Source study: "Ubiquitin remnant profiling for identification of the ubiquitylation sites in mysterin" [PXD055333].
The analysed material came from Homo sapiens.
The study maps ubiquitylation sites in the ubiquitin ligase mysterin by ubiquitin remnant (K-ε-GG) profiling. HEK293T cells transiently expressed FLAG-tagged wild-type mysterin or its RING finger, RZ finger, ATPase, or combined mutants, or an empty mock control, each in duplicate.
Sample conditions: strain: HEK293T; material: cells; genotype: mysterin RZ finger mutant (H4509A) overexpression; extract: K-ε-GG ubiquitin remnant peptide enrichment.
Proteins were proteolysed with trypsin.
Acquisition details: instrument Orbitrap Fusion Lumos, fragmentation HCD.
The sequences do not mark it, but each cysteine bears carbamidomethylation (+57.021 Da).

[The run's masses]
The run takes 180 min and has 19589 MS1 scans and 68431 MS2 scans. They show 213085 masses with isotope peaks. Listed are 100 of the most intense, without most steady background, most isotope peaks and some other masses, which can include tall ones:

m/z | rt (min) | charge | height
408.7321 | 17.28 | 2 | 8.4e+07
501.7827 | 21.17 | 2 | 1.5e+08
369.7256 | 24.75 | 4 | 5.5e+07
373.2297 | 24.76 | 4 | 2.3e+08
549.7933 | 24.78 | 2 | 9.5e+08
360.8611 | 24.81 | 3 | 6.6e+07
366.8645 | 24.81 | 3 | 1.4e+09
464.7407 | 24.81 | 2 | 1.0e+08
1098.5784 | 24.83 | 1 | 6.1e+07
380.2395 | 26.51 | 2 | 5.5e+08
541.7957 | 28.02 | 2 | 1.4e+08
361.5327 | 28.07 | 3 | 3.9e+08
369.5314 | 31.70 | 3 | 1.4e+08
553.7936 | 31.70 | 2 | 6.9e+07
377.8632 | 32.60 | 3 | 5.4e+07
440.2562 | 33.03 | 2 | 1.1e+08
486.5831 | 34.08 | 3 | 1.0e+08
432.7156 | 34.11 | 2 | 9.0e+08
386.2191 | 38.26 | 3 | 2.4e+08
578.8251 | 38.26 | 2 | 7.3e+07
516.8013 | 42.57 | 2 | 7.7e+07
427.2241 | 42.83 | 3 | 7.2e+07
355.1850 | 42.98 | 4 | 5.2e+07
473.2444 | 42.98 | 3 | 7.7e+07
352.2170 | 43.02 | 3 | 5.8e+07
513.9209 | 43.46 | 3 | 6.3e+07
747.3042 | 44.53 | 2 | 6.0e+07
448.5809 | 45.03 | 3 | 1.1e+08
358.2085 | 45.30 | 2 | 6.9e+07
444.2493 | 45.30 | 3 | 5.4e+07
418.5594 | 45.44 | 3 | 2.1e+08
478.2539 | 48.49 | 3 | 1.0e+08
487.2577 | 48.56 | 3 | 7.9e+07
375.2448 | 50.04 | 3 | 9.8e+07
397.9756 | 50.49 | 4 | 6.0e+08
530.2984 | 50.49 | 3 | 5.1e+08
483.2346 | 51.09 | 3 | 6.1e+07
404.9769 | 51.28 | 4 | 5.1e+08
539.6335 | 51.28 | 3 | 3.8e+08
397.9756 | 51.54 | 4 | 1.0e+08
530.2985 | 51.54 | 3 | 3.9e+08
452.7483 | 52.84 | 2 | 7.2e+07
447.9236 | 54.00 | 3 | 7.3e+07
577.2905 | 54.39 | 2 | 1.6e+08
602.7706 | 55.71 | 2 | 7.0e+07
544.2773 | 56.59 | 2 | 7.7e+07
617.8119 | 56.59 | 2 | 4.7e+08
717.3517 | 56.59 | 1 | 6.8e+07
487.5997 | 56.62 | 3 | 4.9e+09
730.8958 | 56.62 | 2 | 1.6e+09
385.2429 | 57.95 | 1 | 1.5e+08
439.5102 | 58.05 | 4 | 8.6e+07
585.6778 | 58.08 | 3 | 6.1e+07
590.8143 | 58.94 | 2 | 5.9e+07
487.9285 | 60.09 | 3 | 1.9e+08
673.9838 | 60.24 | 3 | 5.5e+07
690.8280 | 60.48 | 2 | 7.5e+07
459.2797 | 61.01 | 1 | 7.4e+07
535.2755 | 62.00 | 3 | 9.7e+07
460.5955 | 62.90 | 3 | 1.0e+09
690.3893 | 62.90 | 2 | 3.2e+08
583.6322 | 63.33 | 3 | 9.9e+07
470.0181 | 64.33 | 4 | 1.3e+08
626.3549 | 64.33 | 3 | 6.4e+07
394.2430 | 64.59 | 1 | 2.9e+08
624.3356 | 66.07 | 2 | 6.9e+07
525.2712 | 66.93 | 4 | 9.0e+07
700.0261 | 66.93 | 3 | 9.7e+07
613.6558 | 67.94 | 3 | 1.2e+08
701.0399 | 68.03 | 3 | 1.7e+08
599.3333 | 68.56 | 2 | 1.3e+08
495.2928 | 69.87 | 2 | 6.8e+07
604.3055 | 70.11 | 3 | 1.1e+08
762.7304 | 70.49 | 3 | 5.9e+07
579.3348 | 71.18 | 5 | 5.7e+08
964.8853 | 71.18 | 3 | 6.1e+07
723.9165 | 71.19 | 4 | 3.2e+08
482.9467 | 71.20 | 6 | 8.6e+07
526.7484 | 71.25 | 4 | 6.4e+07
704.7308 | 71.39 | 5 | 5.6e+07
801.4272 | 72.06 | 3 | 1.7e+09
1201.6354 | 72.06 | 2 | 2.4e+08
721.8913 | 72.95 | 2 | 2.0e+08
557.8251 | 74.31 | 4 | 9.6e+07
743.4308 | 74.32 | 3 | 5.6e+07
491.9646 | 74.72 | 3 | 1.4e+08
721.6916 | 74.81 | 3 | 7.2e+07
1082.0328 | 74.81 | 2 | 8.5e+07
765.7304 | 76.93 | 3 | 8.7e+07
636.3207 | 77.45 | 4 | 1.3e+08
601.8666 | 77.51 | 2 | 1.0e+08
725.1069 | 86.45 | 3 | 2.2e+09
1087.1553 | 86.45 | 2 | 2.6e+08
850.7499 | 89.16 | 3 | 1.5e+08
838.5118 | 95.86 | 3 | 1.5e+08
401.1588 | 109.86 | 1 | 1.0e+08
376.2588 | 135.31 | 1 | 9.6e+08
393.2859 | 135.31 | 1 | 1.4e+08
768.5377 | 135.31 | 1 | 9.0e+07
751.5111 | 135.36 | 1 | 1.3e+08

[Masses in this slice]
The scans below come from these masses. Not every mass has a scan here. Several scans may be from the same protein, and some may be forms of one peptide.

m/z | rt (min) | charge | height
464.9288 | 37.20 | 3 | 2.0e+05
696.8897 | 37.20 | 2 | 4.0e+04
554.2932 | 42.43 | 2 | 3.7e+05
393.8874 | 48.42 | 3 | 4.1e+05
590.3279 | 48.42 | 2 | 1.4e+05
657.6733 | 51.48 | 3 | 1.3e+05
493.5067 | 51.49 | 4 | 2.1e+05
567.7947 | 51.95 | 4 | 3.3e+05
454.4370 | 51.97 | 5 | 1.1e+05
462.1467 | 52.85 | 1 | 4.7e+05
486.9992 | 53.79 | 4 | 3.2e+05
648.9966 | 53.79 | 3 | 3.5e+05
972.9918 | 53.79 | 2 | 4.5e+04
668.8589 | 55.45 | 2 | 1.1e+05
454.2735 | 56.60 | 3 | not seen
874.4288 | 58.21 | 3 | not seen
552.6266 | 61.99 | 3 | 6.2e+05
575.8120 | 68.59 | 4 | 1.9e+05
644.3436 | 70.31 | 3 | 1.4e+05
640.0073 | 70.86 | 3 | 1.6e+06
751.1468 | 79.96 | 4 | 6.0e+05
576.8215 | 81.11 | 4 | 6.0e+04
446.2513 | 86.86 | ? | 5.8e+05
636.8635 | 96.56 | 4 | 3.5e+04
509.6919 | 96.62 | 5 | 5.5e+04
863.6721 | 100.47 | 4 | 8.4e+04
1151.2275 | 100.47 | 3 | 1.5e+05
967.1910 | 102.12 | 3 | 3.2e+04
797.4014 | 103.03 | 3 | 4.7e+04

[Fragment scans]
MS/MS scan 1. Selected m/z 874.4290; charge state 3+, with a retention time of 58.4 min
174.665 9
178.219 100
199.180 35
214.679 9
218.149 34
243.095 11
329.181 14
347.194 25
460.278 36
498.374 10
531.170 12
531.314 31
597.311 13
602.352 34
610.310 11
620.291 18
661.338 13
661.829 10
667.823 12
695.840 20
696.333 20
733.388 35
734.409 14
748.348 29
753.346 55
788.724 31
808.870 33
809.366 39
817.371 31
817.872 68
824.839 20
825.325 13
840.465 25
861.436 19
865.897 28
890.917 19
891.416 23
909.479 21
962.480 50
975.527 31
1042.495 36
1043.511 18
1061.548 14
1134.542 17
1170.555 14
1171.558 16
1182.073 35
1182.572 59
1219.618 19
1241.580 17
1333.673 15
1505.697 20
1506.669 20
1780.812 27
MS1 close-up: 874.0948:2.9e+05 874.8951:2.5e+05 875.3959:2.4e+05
Hits: {"ILGENAK[GG]PNYGCQVTIQSEQEK picked at isotope +1": "90%"}
From: Activating signal cointegrator 1 complex subunit 3 (ASCC3, Q8N3C0)
Ion assignments:
174.665 9 none
178.219 100 none
199.180 35 a2
214.679 9 none
218.149 34 none
243.095 11 none
329.181 14 none
347.194 25 none
460.278 36 none
498.374 10 none
531.170 12 none
531.314 31 none
597.311 13 none
602.352 34 none
610.310 11 none
620.291 18 y5
661.338 13 none
661.829 10 none
667.823 12 none
695.840 20 none
696.333 20 none
733.388 35 none
734.409 14 none
748.348 29 y6
753.346 55 none
788.724 31 none
808.870 33 none
809.366 39 none
817.371 31 none
817.872 68 none
824.839 20 none
825.325 13 none
840.465 25 b7
861.436 19 y7
865.897 28 none
890.917 19 y15^2
891.416 23 y15^2 13C
909.479 21 none
962.480 50 y8
975.527 31 none
1042.495 36 none
1043.511 18 none
1061.548 14 y9
1134.542 17 none
1170.555 14 none
1171.558 16 none
1182.073 35 none
1182.572 59 none
1219.618 19 none
1241.580 17 none
1333.673 15 none
1505.697 20 none
1506.669 20 none
1780.812 27 y15

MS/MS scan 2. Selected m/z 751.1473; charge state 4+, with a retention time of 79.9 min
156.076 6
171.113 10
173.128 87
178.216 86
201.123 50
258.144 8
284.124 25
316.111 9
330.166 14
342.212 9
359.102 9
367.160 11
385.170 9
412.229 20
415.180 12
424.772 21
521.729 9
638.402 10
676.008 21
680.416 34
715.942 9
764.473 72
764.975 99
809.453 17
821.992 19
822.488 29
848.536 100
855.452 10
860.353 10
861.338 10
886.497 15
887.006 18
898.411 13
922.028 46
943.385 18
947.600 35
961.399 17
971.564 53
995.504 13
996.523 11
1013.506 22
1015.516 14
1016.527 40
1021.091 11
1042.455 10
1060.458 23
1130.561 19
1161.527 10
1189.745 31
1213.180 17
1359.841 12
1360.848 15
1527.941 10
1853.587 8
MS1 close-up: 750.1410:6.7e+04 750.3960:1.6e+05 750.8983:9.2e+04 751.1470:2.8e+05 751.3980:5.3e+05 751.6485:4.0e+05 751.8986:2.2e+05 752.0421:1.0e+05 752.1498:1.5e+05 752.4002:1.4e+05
Hits: {"SLESCPGETVVAEDPAGLK[GG]VPLLLHQK": "99%"}
From: Transcription termination factor 2 (TTF2, Q9UNY4)
Ion assignments:
156.076 6 none
171.113 10 VA internal
173.128 87 a2
178.216 86 none
201.123 50 b2
258.144 8 y2-NH3
284.124 25 PGE internal
316.111 9 AED internal
330.166 14 b3
342.212 9 K[GG]V internal
359.102 9 none
367.160 11 none
385.170 9 PGET internal
412.229 20 y3
415.180 12 VAED internal
424.772 21 y7^2
521.729 9 none
638.402 10 y5
676.008 21 none
680.416 34 y11^2
715.942 9 y12^2
764.473 72 y13^2
764.975 99 y13^2 13C
809.453 17 none
821.992 19 y14^2
822.488 29 y14^2 13C
848.536 100 y7
855.452 10 none
860.353 10 b8
861.338 10 none
886.497 15 y15^2
887.006 18 y15^2 13C
898.411 13 none
922.028 46 y16^2
943.385 18 b9-H2O
947.600 35 y8
961.399 17 b9
971.564 53 y17^2
995.504 13 none
996.523 11 none
1013.506 22 none
1015.516 14 none
1016.527 40 none
1021.091 11 y18^2
1042.455 10 b10-H2O
1060.458 23 b10
1130.561 19 none
1161.527 10 none
1189.745 31 y9
1213.180 17 y22^2
1359.841 12 y11
1360.848 15 y11 13C
1527.941 10 y13
1853.587 8 none

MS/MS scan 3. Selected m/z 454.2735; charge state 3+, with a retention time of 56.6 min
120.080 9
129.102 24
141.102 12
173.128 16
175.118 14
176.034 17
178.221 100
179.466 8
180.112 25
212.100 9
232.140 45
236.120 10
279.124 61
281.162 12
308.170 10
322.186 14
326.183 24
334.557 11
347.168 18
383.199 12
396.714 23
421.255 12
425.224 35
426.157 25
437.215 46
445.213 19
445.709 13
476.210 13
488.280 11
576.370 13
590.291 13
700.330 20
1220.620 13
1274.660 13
Hits: no reliable match

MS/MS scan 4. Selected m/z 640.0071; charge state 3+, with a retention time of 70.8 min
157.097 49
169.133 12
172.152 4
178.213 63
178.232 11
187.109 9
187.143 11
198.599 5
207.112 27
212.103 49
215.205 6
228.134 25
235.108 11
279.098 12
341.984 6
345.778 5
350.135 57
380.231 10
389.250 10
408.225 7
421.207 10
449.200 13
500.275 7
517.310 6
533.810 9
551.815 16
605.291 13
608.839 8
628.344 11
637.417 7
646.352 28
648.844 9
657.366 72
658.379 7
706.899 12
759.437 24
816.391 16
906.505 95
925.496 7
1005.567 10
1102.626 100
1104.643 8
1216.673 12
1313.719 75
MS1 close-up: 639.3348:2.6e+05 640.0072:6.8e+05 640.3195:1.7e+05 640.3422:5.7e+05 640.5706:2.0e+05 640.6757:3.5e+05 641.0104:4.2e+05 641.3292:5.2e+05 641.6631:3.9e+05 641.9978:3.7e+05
Hits: {"GVAYDVPNPVFLEQK[GG]K": "98%"}
From: Lanosterol 14-alpha demethylase (CYP51A1, Q16850)
Ion assignments:
157.097 49 b2
169.133 12 none
172.152 4 none
178.213 63 none
178.232 11 none
187.109 9 none
187.143 11 none
198.599 5 none
207.112 27 AY-CO internal
212.103 49 PN internal
215.205 6 none
228.134 25 b3
235.108 11 AY internal
279.098 12 YD internal
341.984 6 none
345.778 5 none
350.135 57 AYD internal
380.231 10 none
389.250 10 y2
408.225 7 VPNP internal
421.207 10 none
449.200 13 VAYD internal
500.275 7 none
517.310 6 y3
533.810 9 none
551.815 16 y8^2
605.291 13 b6
608.839 8 y9^2
628.344 11 y4-H2O
637.417 7 none
646.352 28 y4
648.844 9 none
657.366 72 y10^2
658.379 7 none
706.899 12 y11^2
759.437 24 y5
816.391 16 b8
906.505 95 y6
925.496 7 none
1005.567 10 y7
1102.626 100 y8
1104.643 8 none
1216.673 12 y9
1313.719 75 y10

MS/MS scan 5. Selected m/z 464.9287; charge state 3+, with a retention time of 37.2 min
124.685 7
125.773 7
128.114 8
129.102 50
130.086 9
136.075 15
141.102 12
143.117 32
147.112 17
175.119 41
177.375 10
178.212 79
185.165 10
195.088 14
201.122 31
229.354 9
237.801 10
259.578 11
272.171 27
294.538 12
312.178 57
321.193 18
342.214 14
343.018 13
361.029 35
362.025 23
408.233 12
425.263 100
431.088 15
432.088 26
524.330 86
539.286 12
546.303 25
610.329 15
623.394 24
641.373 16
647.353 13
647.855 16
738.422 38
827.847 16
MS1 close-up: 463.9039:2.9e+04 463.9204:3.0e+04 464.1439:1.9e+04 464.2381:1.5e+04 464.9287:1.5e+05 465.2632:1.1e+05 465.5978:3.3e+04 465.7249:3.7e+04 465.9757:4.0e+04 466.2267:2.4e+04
Hits: {"VGQQK[GG]DVVIHR": "99%"}
From: Transcription termination factor 2 (TTF2, Q9UNY4)
Ion assignments:
124.685 7 none
125.773 7 none
128.114 8 none
129.102 50 a2
130.086 9 none
136.075 15 none
141.102 12 none
143.117 32 none
147.112 17 none
175.119 41 y1
177.375 10 none
178.212 79 none
185.165 10 none
195.088 14 none
201.122 31 none
229.354 9 none
237.801 10 none
259.578 11 none
272.171 27 none
294.538 12 none
312.178 57 y2
321.193 18 none
342.214 14 none
343.018 13 none
361.029 35 none
362.025 23 none
408.233 12 y3-NH3
425.263 100 y3
431.088 15 none
432.088 26 none
524.330 86 y4
539.286 12 none
546.303 25 y8-NH3^2
610.329 15 y9-NH3^2
623.394 24 y5
641.373 16 none
647.353 13 y10^2
647.855 16 y10^2 13C
738.422 38 y6
827.847 16 none

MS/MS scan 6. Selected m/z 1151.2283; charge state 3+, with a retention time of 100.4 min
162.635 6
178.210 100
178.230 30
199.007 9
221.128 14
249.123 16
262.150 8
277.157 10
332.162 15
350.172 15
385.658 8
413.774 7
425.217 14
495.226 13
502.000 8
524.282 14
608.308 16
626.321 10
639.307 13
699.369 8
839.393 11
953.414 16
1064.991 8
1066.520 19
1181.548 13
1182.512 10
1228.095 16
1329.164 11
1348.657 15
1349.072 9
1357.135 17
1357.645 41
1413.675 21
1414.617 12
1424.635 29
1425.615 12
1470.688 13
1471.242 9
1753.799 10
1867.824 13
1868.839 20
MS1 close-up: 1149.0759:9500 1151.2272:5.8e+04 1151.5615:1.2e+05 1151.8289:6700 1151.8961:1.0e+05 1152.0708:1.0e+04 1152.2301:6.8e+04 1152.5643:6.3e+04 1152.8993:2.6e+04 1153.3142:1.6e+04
Hits: {"TFTYLLGSDAAALLFNSK[GG]NEDLNAEDVYSR": "99%"}
From: Lanosterol 14-alpha demethylase (CYP51A1, Q16850)
Ion assignments:
162.635 6 none
178.210 100 none
178.230 30 none
199.007 9 none
221.128 14 a2
249.123 16 b2
262.150 8 y2
277.157 10 YL internal
332.162 15 b3-H2O
350.172 15 b3
385.658 8 none
413.774 7 none
425.217 14 y3
495.226 13 b4-H2O
502.000 8 none
524.282 14 y4
608.308 16 b5-H2O
626.321 10 b5
639.307 13 y5
699.369 8 none
839.393 11 y7
953.414 16 y8
1064.991 8 none
1066.520 19 y9
1181.548 13 y10
1182.512 10 none
1228.095 16 none
1329.164 11 none
1348.657 15 none
1349.072 9 none
1357.135 17 y24^2
1357.645 41 y24^2 13C
1413.675 21 y25^2
1414.617 12 none
1424.635 29 y12
1425.615 12 none
1470.688 13 none
1471.242 9 none
1753.799 10 y14
1867.824 13 y15
1868.839 20 y15 13C

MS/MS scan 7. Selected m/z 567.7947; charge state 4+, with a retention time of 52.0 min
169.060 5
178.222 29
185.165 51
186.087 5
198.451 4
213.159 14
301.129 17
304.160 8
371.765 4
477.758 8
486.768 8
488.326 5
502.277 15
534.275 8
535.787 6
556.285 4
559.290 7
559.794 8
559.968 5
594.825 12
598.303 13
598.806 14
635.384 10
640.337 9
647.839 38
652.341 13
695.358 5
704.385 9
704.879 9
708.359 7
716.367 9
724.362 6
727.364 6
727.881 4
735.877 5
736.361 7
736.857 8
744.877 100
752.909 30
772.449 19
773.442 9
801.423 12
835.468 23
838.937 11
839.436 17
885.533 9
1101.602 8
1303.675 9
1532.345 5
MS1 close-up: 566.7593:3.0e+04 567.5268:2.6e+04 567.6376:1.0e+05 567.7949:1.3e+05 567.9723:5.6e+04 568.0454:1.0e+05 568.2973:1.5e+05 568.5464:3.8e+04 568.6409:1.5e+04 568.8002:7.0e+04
Hits: {"VSYK[GG]GDPIVQHRPMLEER": "90%"}
From: Signal transducer and activator of transcription 3 (STAT3, P40763)
Ion assignments:
169.060 5 none
178.222 29 none
185.165 51 none
186.087 5 none
198.451 4 none
213.159 14 none
301.129 17 none
304.160 8 y2
371.765 4 none
477.758 8 none
486.768 8 none
488.326 5 none
502.277 15 y12^3
534.275 8 y8^2
535.787 6 none
556.285 4 none
559.290 7 none
559.794 8 none
559.968 5 none
594.825 12 none
598.303 13 y9^2
598.806 14 y9^2 13C
635.384 10 none
640.337 9 y15^3
647.839 38 y10^2
652.341 13 none
695.358 5 none
704.385 9 y11^2
704.879 9 none
708.359 7 none
716.367 9 none
724.362 6 none
727.364 6 none
727.881 4 none
735.877 5 none
736.361 7 none
736.857 8 none
744.877 100 none
752.909 30 y12^2
772.449 19 none
773.442 9 none
801.423 12 y13-H2O^2
835.468 23 none
838.937 11 y14^2
839.436 17 y14^2 13C
885.533 9 none
1101.602 8 none
1303.675 9 none
1532.345 5 none

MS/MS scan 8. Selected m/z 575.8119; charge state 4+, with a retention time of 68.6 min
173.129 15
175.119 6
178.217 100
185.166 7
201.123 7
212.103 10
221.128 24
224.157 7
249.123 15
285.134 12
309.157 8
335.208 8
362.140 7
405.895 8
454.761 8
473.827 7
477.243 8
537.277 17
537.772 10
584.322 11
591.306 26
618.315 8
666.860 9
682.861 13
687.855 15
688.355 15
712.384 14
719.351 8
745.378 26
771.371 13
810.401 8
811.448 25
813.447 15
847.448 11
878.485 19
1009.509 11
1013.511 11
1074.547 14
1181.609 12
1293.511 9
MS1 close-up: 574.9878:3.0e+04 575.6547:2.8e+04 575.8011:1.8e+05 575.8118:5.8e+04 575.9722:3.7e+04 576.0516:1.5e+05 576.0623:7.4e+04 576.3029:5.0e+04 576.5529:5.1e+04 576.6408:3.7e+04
Hits: {"SIAK[GG]ADLIVTTPEKWDGVSR": "90%"}
From: Activating signal cointegrator 1 complex subunit 3 (ASCC3, Q8N3C0)
Ion assignments:
173.129 15 a2
175.119 6 y1
178.217 100 none
185.166 7 none
201.123 7 b2
212.103 10 none
221.128 24 none
224.157 7 none
249.123 15 none
285.134 12 none
309.157 8 none
335.208 8 none
362.140 7 none
405.895 8 none
454.761 8 b8-H2O^2
473.827 7 none
477.243 8 none
537.277 17 y9^2
537.772 10 none
584.322 11 none
591.306 26 none
618.315 8 none
666.860 9 none
682.861 13 none
687.855 15 y12^2
688.355 15 y12^2 13C
712.384 14 none
719.351 8 y6
745.378 26 none
771.371 13 none
810.401 8 none
811.448 25 none
813.447 15 b7
847.448 11 y7
878.485 19 none
1009.509 11 none
1013.511 11 none
1074.547 14 none
1181.609 12 none
1293.511 9 none

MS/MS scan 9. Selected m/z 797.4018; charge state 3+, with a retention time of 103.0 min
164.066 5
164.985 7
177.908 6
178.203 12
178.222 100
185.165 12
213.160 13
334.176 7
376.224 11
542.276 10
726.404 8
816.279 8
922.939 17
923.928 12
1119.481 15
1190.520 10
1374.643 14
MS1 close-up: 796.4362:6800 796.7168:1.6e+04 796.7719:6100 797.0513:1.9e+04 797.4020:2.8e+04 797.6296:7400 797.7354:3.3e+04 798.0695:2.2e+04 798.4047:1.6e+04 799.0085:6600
Hits: {"IVYVAPMK[GG]ALAAEMTDYFSR": "90%"}
From: Activating signal cointegrator 1 complex subunit 3 (ASCC3, Q8N3C0)
Ion assignments:
164.066 5 none
164.985 7 none
177.908 6 none
178.203 12 none
178.222 100 none
185.165 12 a2
213.160 13 b2
334.176 7 YVA internal
376.224 11 b3
542.276 10 APMK[GG] internal
726.404 8 none
816.279 8 none
922.939 17 y15^2
923.928 12 none
1119.481 15 y9
1190.520 10 y10
1374.643 14 y12

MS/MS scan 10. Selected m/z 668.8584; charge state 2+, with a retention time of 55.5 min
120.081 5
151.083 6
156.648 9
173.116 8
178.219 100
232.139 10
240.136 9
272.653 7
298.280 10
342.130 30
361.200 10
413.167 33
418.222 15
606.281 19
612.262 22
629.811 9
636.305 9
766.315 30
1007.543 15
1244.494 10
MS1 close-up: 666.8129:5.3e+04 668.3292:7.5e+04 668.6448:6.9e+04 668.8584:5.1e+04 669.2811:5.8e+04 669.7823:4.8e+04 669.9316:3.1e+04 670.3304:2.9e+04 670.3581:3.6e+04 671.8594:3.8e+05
Hits: {"GFRGGFRGGRGGR": "70%"}
From: Protein LSM14 homolog A (LSM14A, Q8ND56), if the peptide is right
Ion assignments:
120.081 5 imm F
151.083 6 none
156.648 9 none
173.116 8 none
178.219 100 none
232.139 10 y2
240.136 9 none
272.653 7 none
298.280 10 none
342.130 30 none
361.200 10 b3
413.167 33 none
418.222 15 b4
606.281 19 none
612.262 22 none
629.811 9 none
636.305 9 none
766.315 30 none
1007.543 15 none
1244.494 10 none

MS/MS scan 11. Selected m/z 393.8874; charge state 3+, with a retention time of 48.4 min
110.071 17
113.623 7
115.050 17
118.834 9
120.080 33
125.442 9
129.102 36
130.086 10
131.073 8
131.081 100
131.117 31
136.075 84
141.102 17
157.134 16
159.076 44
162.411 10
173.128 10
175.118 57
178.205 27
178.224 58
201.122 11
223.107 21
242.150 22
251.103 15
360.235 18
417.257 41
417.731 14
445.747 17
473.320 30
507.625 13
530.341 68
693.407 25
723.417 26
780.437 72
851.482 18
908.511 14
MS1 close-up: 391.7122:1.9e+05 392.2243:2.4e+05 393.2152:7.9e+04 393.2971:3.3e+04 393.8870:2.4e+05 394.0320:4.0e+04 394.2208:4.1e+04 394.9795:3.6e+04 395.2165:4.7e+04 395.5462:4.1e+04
Hits: {"SALQSYLK[GG]R": "99%"}
From: Transcription termination factor 2 (TTF2, Q9UNY4)
Ion assignments:
110.071 17 none
113.623 7 none
115.050 17 none
118.834 9 none
120.080 33 none
125.442 9 none
129.102 36 none
130.086 10 none
131.073 8 none
131.081 100 a2
131.117 31 none
136.075 84 imm Y
141.102 17 none
157.134 16 none
159.076 44 b2
162.411 10 none
173.128 10 none
175.118 57 y1
178.205 27 none
178.224 58 none
201.122 11 none
223.107 21 SY-CO internal
242.150 22 LQ internal
251.103 15 SY internal
360.235 18 none
417.257 41 y2
417.731 14 none
445.747 17 y6-H2O^2
473.320 30 none
507.625 13 none
530.341 68 y3
693.407 25 y4
723.417 26 none
780.437 72 y5
851.482 18 none
908.511 14 y6

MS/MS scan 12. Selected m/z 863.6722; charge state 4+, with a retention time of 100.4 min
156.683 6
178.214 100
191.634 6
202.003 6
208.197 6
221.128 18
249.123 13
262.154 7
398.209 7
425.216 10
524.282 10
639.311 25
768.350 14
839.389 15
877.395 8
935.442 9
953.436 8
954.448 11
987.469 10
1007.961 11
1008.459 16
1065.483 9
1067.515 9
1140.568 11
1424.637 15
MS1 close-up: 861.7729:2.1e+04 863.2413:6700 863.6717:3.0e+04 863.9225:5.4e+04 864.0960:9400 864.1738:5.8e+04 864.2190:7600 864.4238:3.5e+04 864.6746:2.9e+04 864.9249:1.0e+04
Same neutral mass as scan 6, at another charge and at about the same time. Recurring here: that scan's b2, y2, y3, y4, y5, y7, y8 and y12.
Hits: {"TFTYLLGSDAAALLFNSK[GG]NEDLNAEDVYSR": "90%"}
From: Lanosterol 14-alpha demethylase (CYP51A1, Q16850)
Ion assignments:
156.683 6 none
178.214 100 none
191.634 6 none
202.003 6 none
208.197 6 none
221.128 18 a2
249.123 13 b2
262.154 7 y2
398.209 7 none
425.216 10 y3
524.282 10 y4
639.311 25 y5
768.350 14 y6
839.389 15 y7
877.395 8 y14^2
935.442 9 none
953.436 8 y8
954.448 11 none
987.469 10 none
1007.961 11 y16^2
1008.459 16 y16^2 13C
1065.483 9 none
1067.515 9 none
1140.568 11 b11
1424.637 15 y12

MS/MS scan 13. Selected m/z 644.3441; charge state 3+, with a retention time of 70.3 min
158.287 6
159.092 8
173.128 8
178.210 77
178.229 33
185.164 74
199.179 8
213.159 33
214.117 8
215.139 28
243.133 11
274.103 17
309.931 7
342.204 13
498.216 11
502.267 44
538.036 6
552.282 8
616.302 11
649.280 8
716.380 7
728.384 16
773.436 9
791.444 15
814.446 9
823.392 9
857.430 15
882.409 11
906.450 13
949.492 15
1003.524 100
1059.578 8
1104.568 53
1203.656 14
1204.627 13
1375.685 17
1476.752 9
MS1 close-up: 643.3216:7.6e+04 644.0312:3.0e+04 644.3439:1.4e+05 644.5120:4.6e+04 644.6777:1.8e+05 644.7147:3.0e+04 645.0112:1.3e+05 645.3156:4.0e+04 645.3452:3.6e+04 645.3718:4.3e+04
Hits: {"VIELTGDVTPDMK[GG]SIAK": "55%", "VIELTGDVTPDMKSIAK[GG]": "40%"}
Localization is not certain.
From: Activating signal cointegrator 1 complex subunit 3 (ASCC3, Q8N3C0)
Ion assignments (top candidate):
158.287 6 none
159.092 8 none
173.128 8 none
178.210 77 none
178.229 33 none
185.164 74 a2
199.179 8 none
213.159 33 b2
214.117 8 none
215.139 28 LT internal
243.133 11 IE internal
274.103 17 TGD internal
309.931 7 none
342.204 13 b3
498.216 11 none
502.267 44 y8^2
538.036 6 none
552.282 8 none
616.302 11 none
649.280 8 none
716.380 7 none
728.384 16 b7
773.436 9 y6-H2O
791.444 15 y6
814.446 9 none
823.392 9 none
857.430 15 b15^2
882.409 11 none
906.450 13 none
949.492 15 none
1003.524 100 y8
1059.578 8 none
1104.568 53 y9
1203.656 14 y10
1204.627 13 none
1375.685 17 y12
1476.752 9 y13

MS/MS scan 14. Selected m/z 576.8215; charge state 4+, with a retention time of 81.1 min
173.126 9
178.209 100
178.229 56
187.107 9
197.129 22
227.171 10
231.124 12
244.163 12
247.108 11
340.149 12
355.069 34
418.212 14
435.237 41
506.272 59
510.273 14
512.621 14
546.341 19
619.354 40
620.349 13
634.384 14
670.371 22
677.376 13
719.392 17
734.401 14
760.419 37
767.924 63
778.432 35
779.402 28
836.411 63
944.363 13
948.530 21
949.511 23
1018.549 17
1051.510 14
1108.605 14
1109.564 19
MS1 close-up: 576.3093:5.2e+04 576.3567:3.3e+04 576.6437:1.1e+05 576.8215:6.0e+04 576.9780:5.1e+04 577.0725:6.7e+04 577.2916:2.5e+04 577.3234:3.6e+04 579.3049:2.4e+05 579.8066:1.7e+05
Hits: {"EIDVISIPSK[GG]CLLLVHEPK": "90%"}
From: Kinesin-like protein KIF2C (KIF2C, Q99661)
Ion assignments:
173.126 9 none
178.209 100 none
178.229 56 none
187.107 9 y3^2
197.129 22 none
227.171 10 none
231.124 12 none
244.163 12 y2
247.108 11 none
340.149 12 b3-H2O
355.069 34 none
418.212 14 none
435.237 41 none
506.272 59 none
510.273 14 y4
512.621 14 none
546.341 19 none
619.354 40 none
620.349 13 none
634.384 14 none
670.371 22 none
677.376 13 none
719.392 17 y11^2
734.401 14 none
760.419 37 none
767.924 63 y12^2
778.432 35 none
779.402 28 none
836.411 63 none
944.363 13 none
948.530 21 none
949.511 23 none
1018.549 17 none
1051.510 14 none
1108.605 14 y9
1109.564 19 none
Probably mixed in: RLYIMTLGCLAPYR (3+, m/z 576.31): y4 506.272, y5 619.354, b5 677.376, b8 948.530

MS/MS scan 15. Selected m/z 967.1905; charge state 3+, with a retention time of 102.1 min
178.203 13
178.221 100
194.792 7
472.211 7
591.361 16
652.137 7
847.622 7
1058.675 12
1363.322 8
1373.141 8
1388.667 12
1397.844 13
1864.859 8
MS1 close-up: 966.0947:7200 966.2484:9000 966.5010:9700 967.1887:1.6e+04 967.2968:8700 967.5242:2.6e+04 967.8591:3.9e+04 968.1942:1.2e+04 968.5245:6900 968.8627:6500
Hits: {"GK[GG]EIDFDDVAAINPELLQLLPLHPK": "60%"}
From: Kinesin-like protein KIF2C (KIF2C, Q99661), if the peptide is right
Ion assignments:
178.203 13 none
178.221 100 none
194.792 7 none
472.211 7 none
591.361 16 y5
652.137 7 none
847.622 7 none
1058.675 12 y9
1363.322 8 none
1373.141 8 none
1388.667 12 b12
1397.844 13 y12
1864.859 8 none

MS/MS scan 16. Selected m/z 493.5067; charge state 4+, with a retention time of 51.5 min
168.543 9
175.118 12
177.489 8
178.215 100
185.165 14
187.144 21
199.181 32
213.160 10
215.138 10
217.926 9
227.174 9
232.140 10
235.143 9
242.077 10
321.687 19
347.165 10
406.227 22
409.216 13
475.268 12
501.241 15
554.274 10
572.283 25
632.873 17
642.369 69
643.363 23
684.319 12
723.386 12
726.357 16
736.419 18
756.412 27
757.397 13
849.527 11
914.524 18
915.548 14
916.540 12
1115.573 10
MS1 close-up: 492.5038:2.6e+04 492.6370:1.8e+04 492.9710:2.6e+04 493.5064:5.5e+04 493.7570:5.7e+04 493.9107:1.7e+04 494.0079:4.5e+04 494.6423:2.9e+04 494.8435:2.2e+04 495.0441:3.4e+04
Hits: {"HGLTYATIDGSVNPK[GG]QR": "90%"}
From: Transcription termination factor 2 (TTF2, Q9UNY4)
Ion assignments:
168.543 9 none
175.118 12 y1
177.489 8 none
178.215 100 none
185.165 14 none
187.144 21 none
199.181 32 none
213.160 10 none
215.138 10 none
217.926 9 none
227.174 9 none
232.140 10 none
235.143 9 none
242.077 10 none
321.687 19 y4^2
347.165 10 none
406.227 22 none
409.216 13 b4
475.268 12 none
501.241 15 none
554.274 10 b5-H2O
572.283 25 b5
632.873 17 none
642.369 69 y4
643.363 23 none
684.319 12 none
723.386 12 none
726.357 16 b7-H2O
736.419 18 none
756.412 27 y5
757.397 13 none
849.527 11 none
914.524 18 none
915.548 14 none
916.540 12 none
1115.573 10 none

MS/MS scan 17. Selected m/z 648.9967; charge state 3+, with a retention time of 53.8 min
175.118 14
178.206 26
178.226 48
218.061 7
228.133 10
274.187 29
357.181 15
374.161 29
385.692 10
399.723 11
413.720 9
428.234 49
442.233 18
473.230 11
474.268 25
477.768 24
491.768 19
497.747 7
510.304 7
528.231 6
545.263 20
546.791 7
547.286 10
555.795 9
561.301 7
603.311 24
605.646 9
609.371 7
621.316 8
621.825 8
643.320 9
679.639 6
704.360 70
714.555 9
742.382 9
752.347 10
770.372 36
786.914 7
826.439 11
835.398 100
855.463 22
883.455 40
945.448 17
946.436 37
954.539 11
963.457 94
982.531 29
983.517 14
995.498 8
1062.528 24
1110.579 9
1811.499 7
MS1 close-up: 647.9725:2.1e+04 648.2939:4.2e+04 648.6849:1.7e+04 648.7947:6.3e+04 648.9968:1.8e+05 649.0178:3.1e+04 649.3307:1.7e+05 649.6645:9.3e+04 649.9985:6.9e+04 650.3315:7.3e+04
Hits: {"GCRPGK[GG]IVQMTEAEVR": "99%"}
From: Serine/threonine-protein phosphatase PP1-beta catalytic subunit (PPP1CB, P62140)
Ion assignments:
175.118 14 y1
178.206 26 none
178.226 48 none
218.061 7 b2
228.133 10 VQ internal
274.187 29 y2
357.181 15 none
374.161 29 b3
385.692 10 b6^2
399.723 11 none
413.720 9 none
428.234 49 none
442.233 18 b7^2
473.230 11 y8-H2O^2
474.268 25 y4
477.768 24 none
491.768 19 b8^2
497.747 7 none
510.304 7 PGK[GG]I internal
528.231 6 b5
545.263 20 none
546.791 7 b9-H2O^2
547.286 10 b9-NH3^2
555.795 9 b9^2
561.301 7 none
603.311 24 y5
605.646 9 none
609.371 7 PGK[GG]IV internal
621.316 8 b10^2
621.825 8 none
643.320 9 parent-NH3^3
679.639 6 none
704.360 70 y6
714.555 9 none
742.382 9 a6
752.347 10 none
770.372 36 b6
786.914 7 none
826.439 11 none
835.398 100 y7
855.463 22 y14-H2O^2
883.455 40 b7
945.448 17 y8-H2O
946.436 37 y8-NH3
954.539 11 none
963.457 94 y8
982.531 29 b8
983.517 14 none
995.498 8 none
1062.528 24 y9
1110.579 9 b9
1811.499 7 none

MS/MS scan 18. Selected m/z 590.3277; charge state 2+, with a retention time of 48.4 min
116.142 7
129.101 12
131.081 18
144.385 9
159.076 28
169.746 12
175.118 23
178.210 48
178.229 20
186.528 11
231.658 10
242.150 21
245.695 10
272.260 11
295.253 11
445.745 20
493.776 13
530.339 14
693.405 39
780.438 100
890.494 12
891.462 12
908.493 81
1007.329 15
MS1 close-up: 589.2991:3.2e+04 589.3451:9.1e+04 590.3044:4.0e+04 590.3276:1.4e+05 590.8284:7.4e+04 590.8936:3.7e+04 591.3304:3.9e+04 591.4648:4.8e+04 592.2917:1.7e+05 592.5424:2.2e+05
Same neutral mass as scan 11, in a different charge state and at about the same time. Recurring here: scan 11's b2, y1, y3, y4, y5 and y6.
Hits: {"SALQSYLK[GG]R": "99%"}
From: Transcription termination factor 2 (TTF2, Q9UNY4)
Ion assignments:
116.142 7 none
129.101 12 none
131.081 18 a2
144.385 9 none
159.076 28 b2
169.746 12 none
175.118 23 y1
178.210 48 none
178.229 20 none
186.528 11 none
231.658 10 none
242.150 21 LQ internal
245.695 10 none
272.260 11 none
295.253 11 none
445.745 20 y6-H2O^2
493.776 13 none
530.339 14 y3
693.405 39 y4
780.438 100 y5
890.494 12 none
891.462 12 y6-NH3
908.493 81 y6
1007.329 15 none

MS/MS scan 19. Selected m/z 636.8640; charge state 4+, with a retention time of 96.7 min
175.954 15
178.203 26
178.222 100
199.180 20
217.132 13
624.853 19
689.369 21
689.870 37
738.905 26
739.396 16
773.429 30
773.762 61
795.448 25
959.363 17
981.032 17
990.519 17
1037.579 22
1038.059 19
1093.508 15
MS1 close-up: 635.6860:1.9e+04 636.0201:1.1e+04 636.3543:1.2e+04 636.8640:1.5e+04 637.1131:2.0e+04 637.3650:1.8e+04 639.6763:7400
Hits: {"LIPFLEK[GG]LVELNEDVRPHIR": "90%"}
From: CTD small phosphatase-like protein 2 (CTDSPL2, Q05D32)
Ion assignments:
175.954 15 none
178.203 26 none
178.222 100 none
199.180 20 a2
217.132 13 none
624.853 19 y10^2
689.369 21 y11^2
689.870 37 none
738.905 26 y12^2
739.396 16 none
773.429 30 y18^3
773.762 61 y18^3 13C
795.448 25 y13^2
959.363 17 none
981.032 17 y15^2
990.519 17 none
1037.579 22 y16^2
1038.059 19 none
1093.508 15 none

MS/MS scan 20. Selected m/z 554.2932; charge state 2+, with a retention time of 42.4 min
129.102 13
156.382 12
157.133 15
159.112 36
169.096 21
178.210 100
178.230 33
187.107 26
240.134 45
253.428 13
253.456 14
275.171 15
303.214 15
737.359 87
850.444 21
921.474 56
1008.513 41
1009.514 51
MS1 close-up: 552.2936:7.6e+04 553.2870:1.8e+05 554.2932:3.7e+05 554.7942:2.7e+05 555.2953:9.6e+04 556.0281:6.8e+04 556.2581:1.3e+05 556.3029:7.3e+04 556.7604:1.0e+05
Hits: none found

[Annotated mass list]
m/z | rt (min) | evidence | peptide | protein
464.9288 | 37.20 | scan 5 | VGQQK[GG]DVVIHR | TTF2
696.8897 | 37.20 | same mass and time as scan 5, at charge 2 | VGQQK[GG]DVVIHR | TTF2
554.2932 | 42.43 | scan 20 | unknown | -
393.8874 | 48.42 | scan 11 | SALQSYLK[GG]R | TTF2
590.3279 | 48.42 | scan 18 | SALQSYLK[GG]R | TTF2
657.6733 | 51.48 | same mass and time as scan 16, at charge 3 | HGLTYATIDGSVNPK[GG]QR | TTF2
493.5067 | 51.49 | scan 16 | HGLTYATIDGSVNPK[GG]QR | TTF2
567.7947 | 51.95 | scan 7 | VSYK[GG]GDPIVQHRPMLEER | STAT3
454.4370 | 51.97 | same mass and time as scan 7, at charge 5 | VSYK[GG]GDPIVQHRPMLEER | STAT3
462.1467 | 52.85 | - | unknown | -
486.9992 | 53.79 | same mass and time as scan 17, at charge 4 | GCRPGK[GG]IVQMTEAEVR | PPP1CB
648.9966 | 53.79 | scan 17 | GCRPGK[GG]IVQMTEAEVR | PPP1CB
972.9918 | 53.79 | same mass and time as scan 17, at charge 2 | GCRPGK[GG]IVQMTEAEVR | PPP1CB
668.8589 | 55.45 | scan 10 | GFRGGFRGGRGGR (uncertain) | LSM14A, if the peptide is right
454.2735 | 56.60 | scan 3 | unknown | -
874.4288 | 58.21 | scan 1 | ILGENAK[GG]PNYGCQVTIQSEQEK picked at isotope +1 | ASCC3
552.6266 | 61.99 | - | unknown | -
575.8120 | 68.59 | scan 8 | SIAK[GG]ADLIVTTPEKWDGVSR | ASCC3
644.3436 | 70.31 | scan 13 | VIELTGDVTPDMK[GG]SIAK (site uncertain) | ASCC3
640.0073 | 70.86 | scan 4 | GVAYDVPNPVFLEQK[GG]K | CYP51A1
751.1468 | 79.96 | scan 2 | SLESCPGETVVAEDPAGLK[GG]VPLLLHQK | TTF2
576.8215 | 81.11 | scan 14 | EIDVISIPSK[GG]CLLLVHEPK | KIF2C
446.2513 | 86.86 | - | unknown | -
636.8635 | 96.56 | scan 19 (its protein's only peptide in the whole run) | LIPFLEK[GG]LVELNEDVRPHIR | CTDSPL2 (rests on one peptide)
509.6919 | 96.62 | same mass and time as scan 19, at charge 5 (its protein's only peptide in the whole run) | LIPFLEK[GG]LVELNEDVRPHIR | CTDSPL2 (rests on one peptide)
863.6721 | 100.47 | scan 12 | TFTYLLGSDAAALLFNSK[GG]NEDLNAEDVYSR | CYP51A1
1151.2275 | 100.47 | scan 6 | TFTYLLGSDAAALLFNSK[GG]NEDLNAEDVYSR | CYP51A1
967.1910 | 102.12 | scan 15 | GK[GG]EIDFDDVAAINPELLQLLPLHPK (uncertain) | KIF2C, if the peptide is right
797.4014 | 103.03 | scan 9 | IVYVAPMK[GG]ALAAEMTDYFSR | ASCC3

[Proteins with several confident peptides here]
- Scans 1, 8, 9 and 13: 4 peptides of Activating signal cointegrator 1 complex subunit 3 (ASCC3, Q8N3C0). These scans cover residues 313-334, 533-552 and 1404-1436 of its 2202 residues.
- Scans 2, 5, 11, 16 and 18: 4 peptides of Transcription termination factor 2 (TTF2, Q9UNY4). These scans cover residues 549-575, 864-872, 1032-1048 and 1105-1115 of its 1162 residues.
- Scans 4, 6 and 12: 2 peptides of Lanosterol 14-alpha demethylase (CYP51A1, Q16850). These scans cover residues 110-139 and 148-163 of its 509 residues.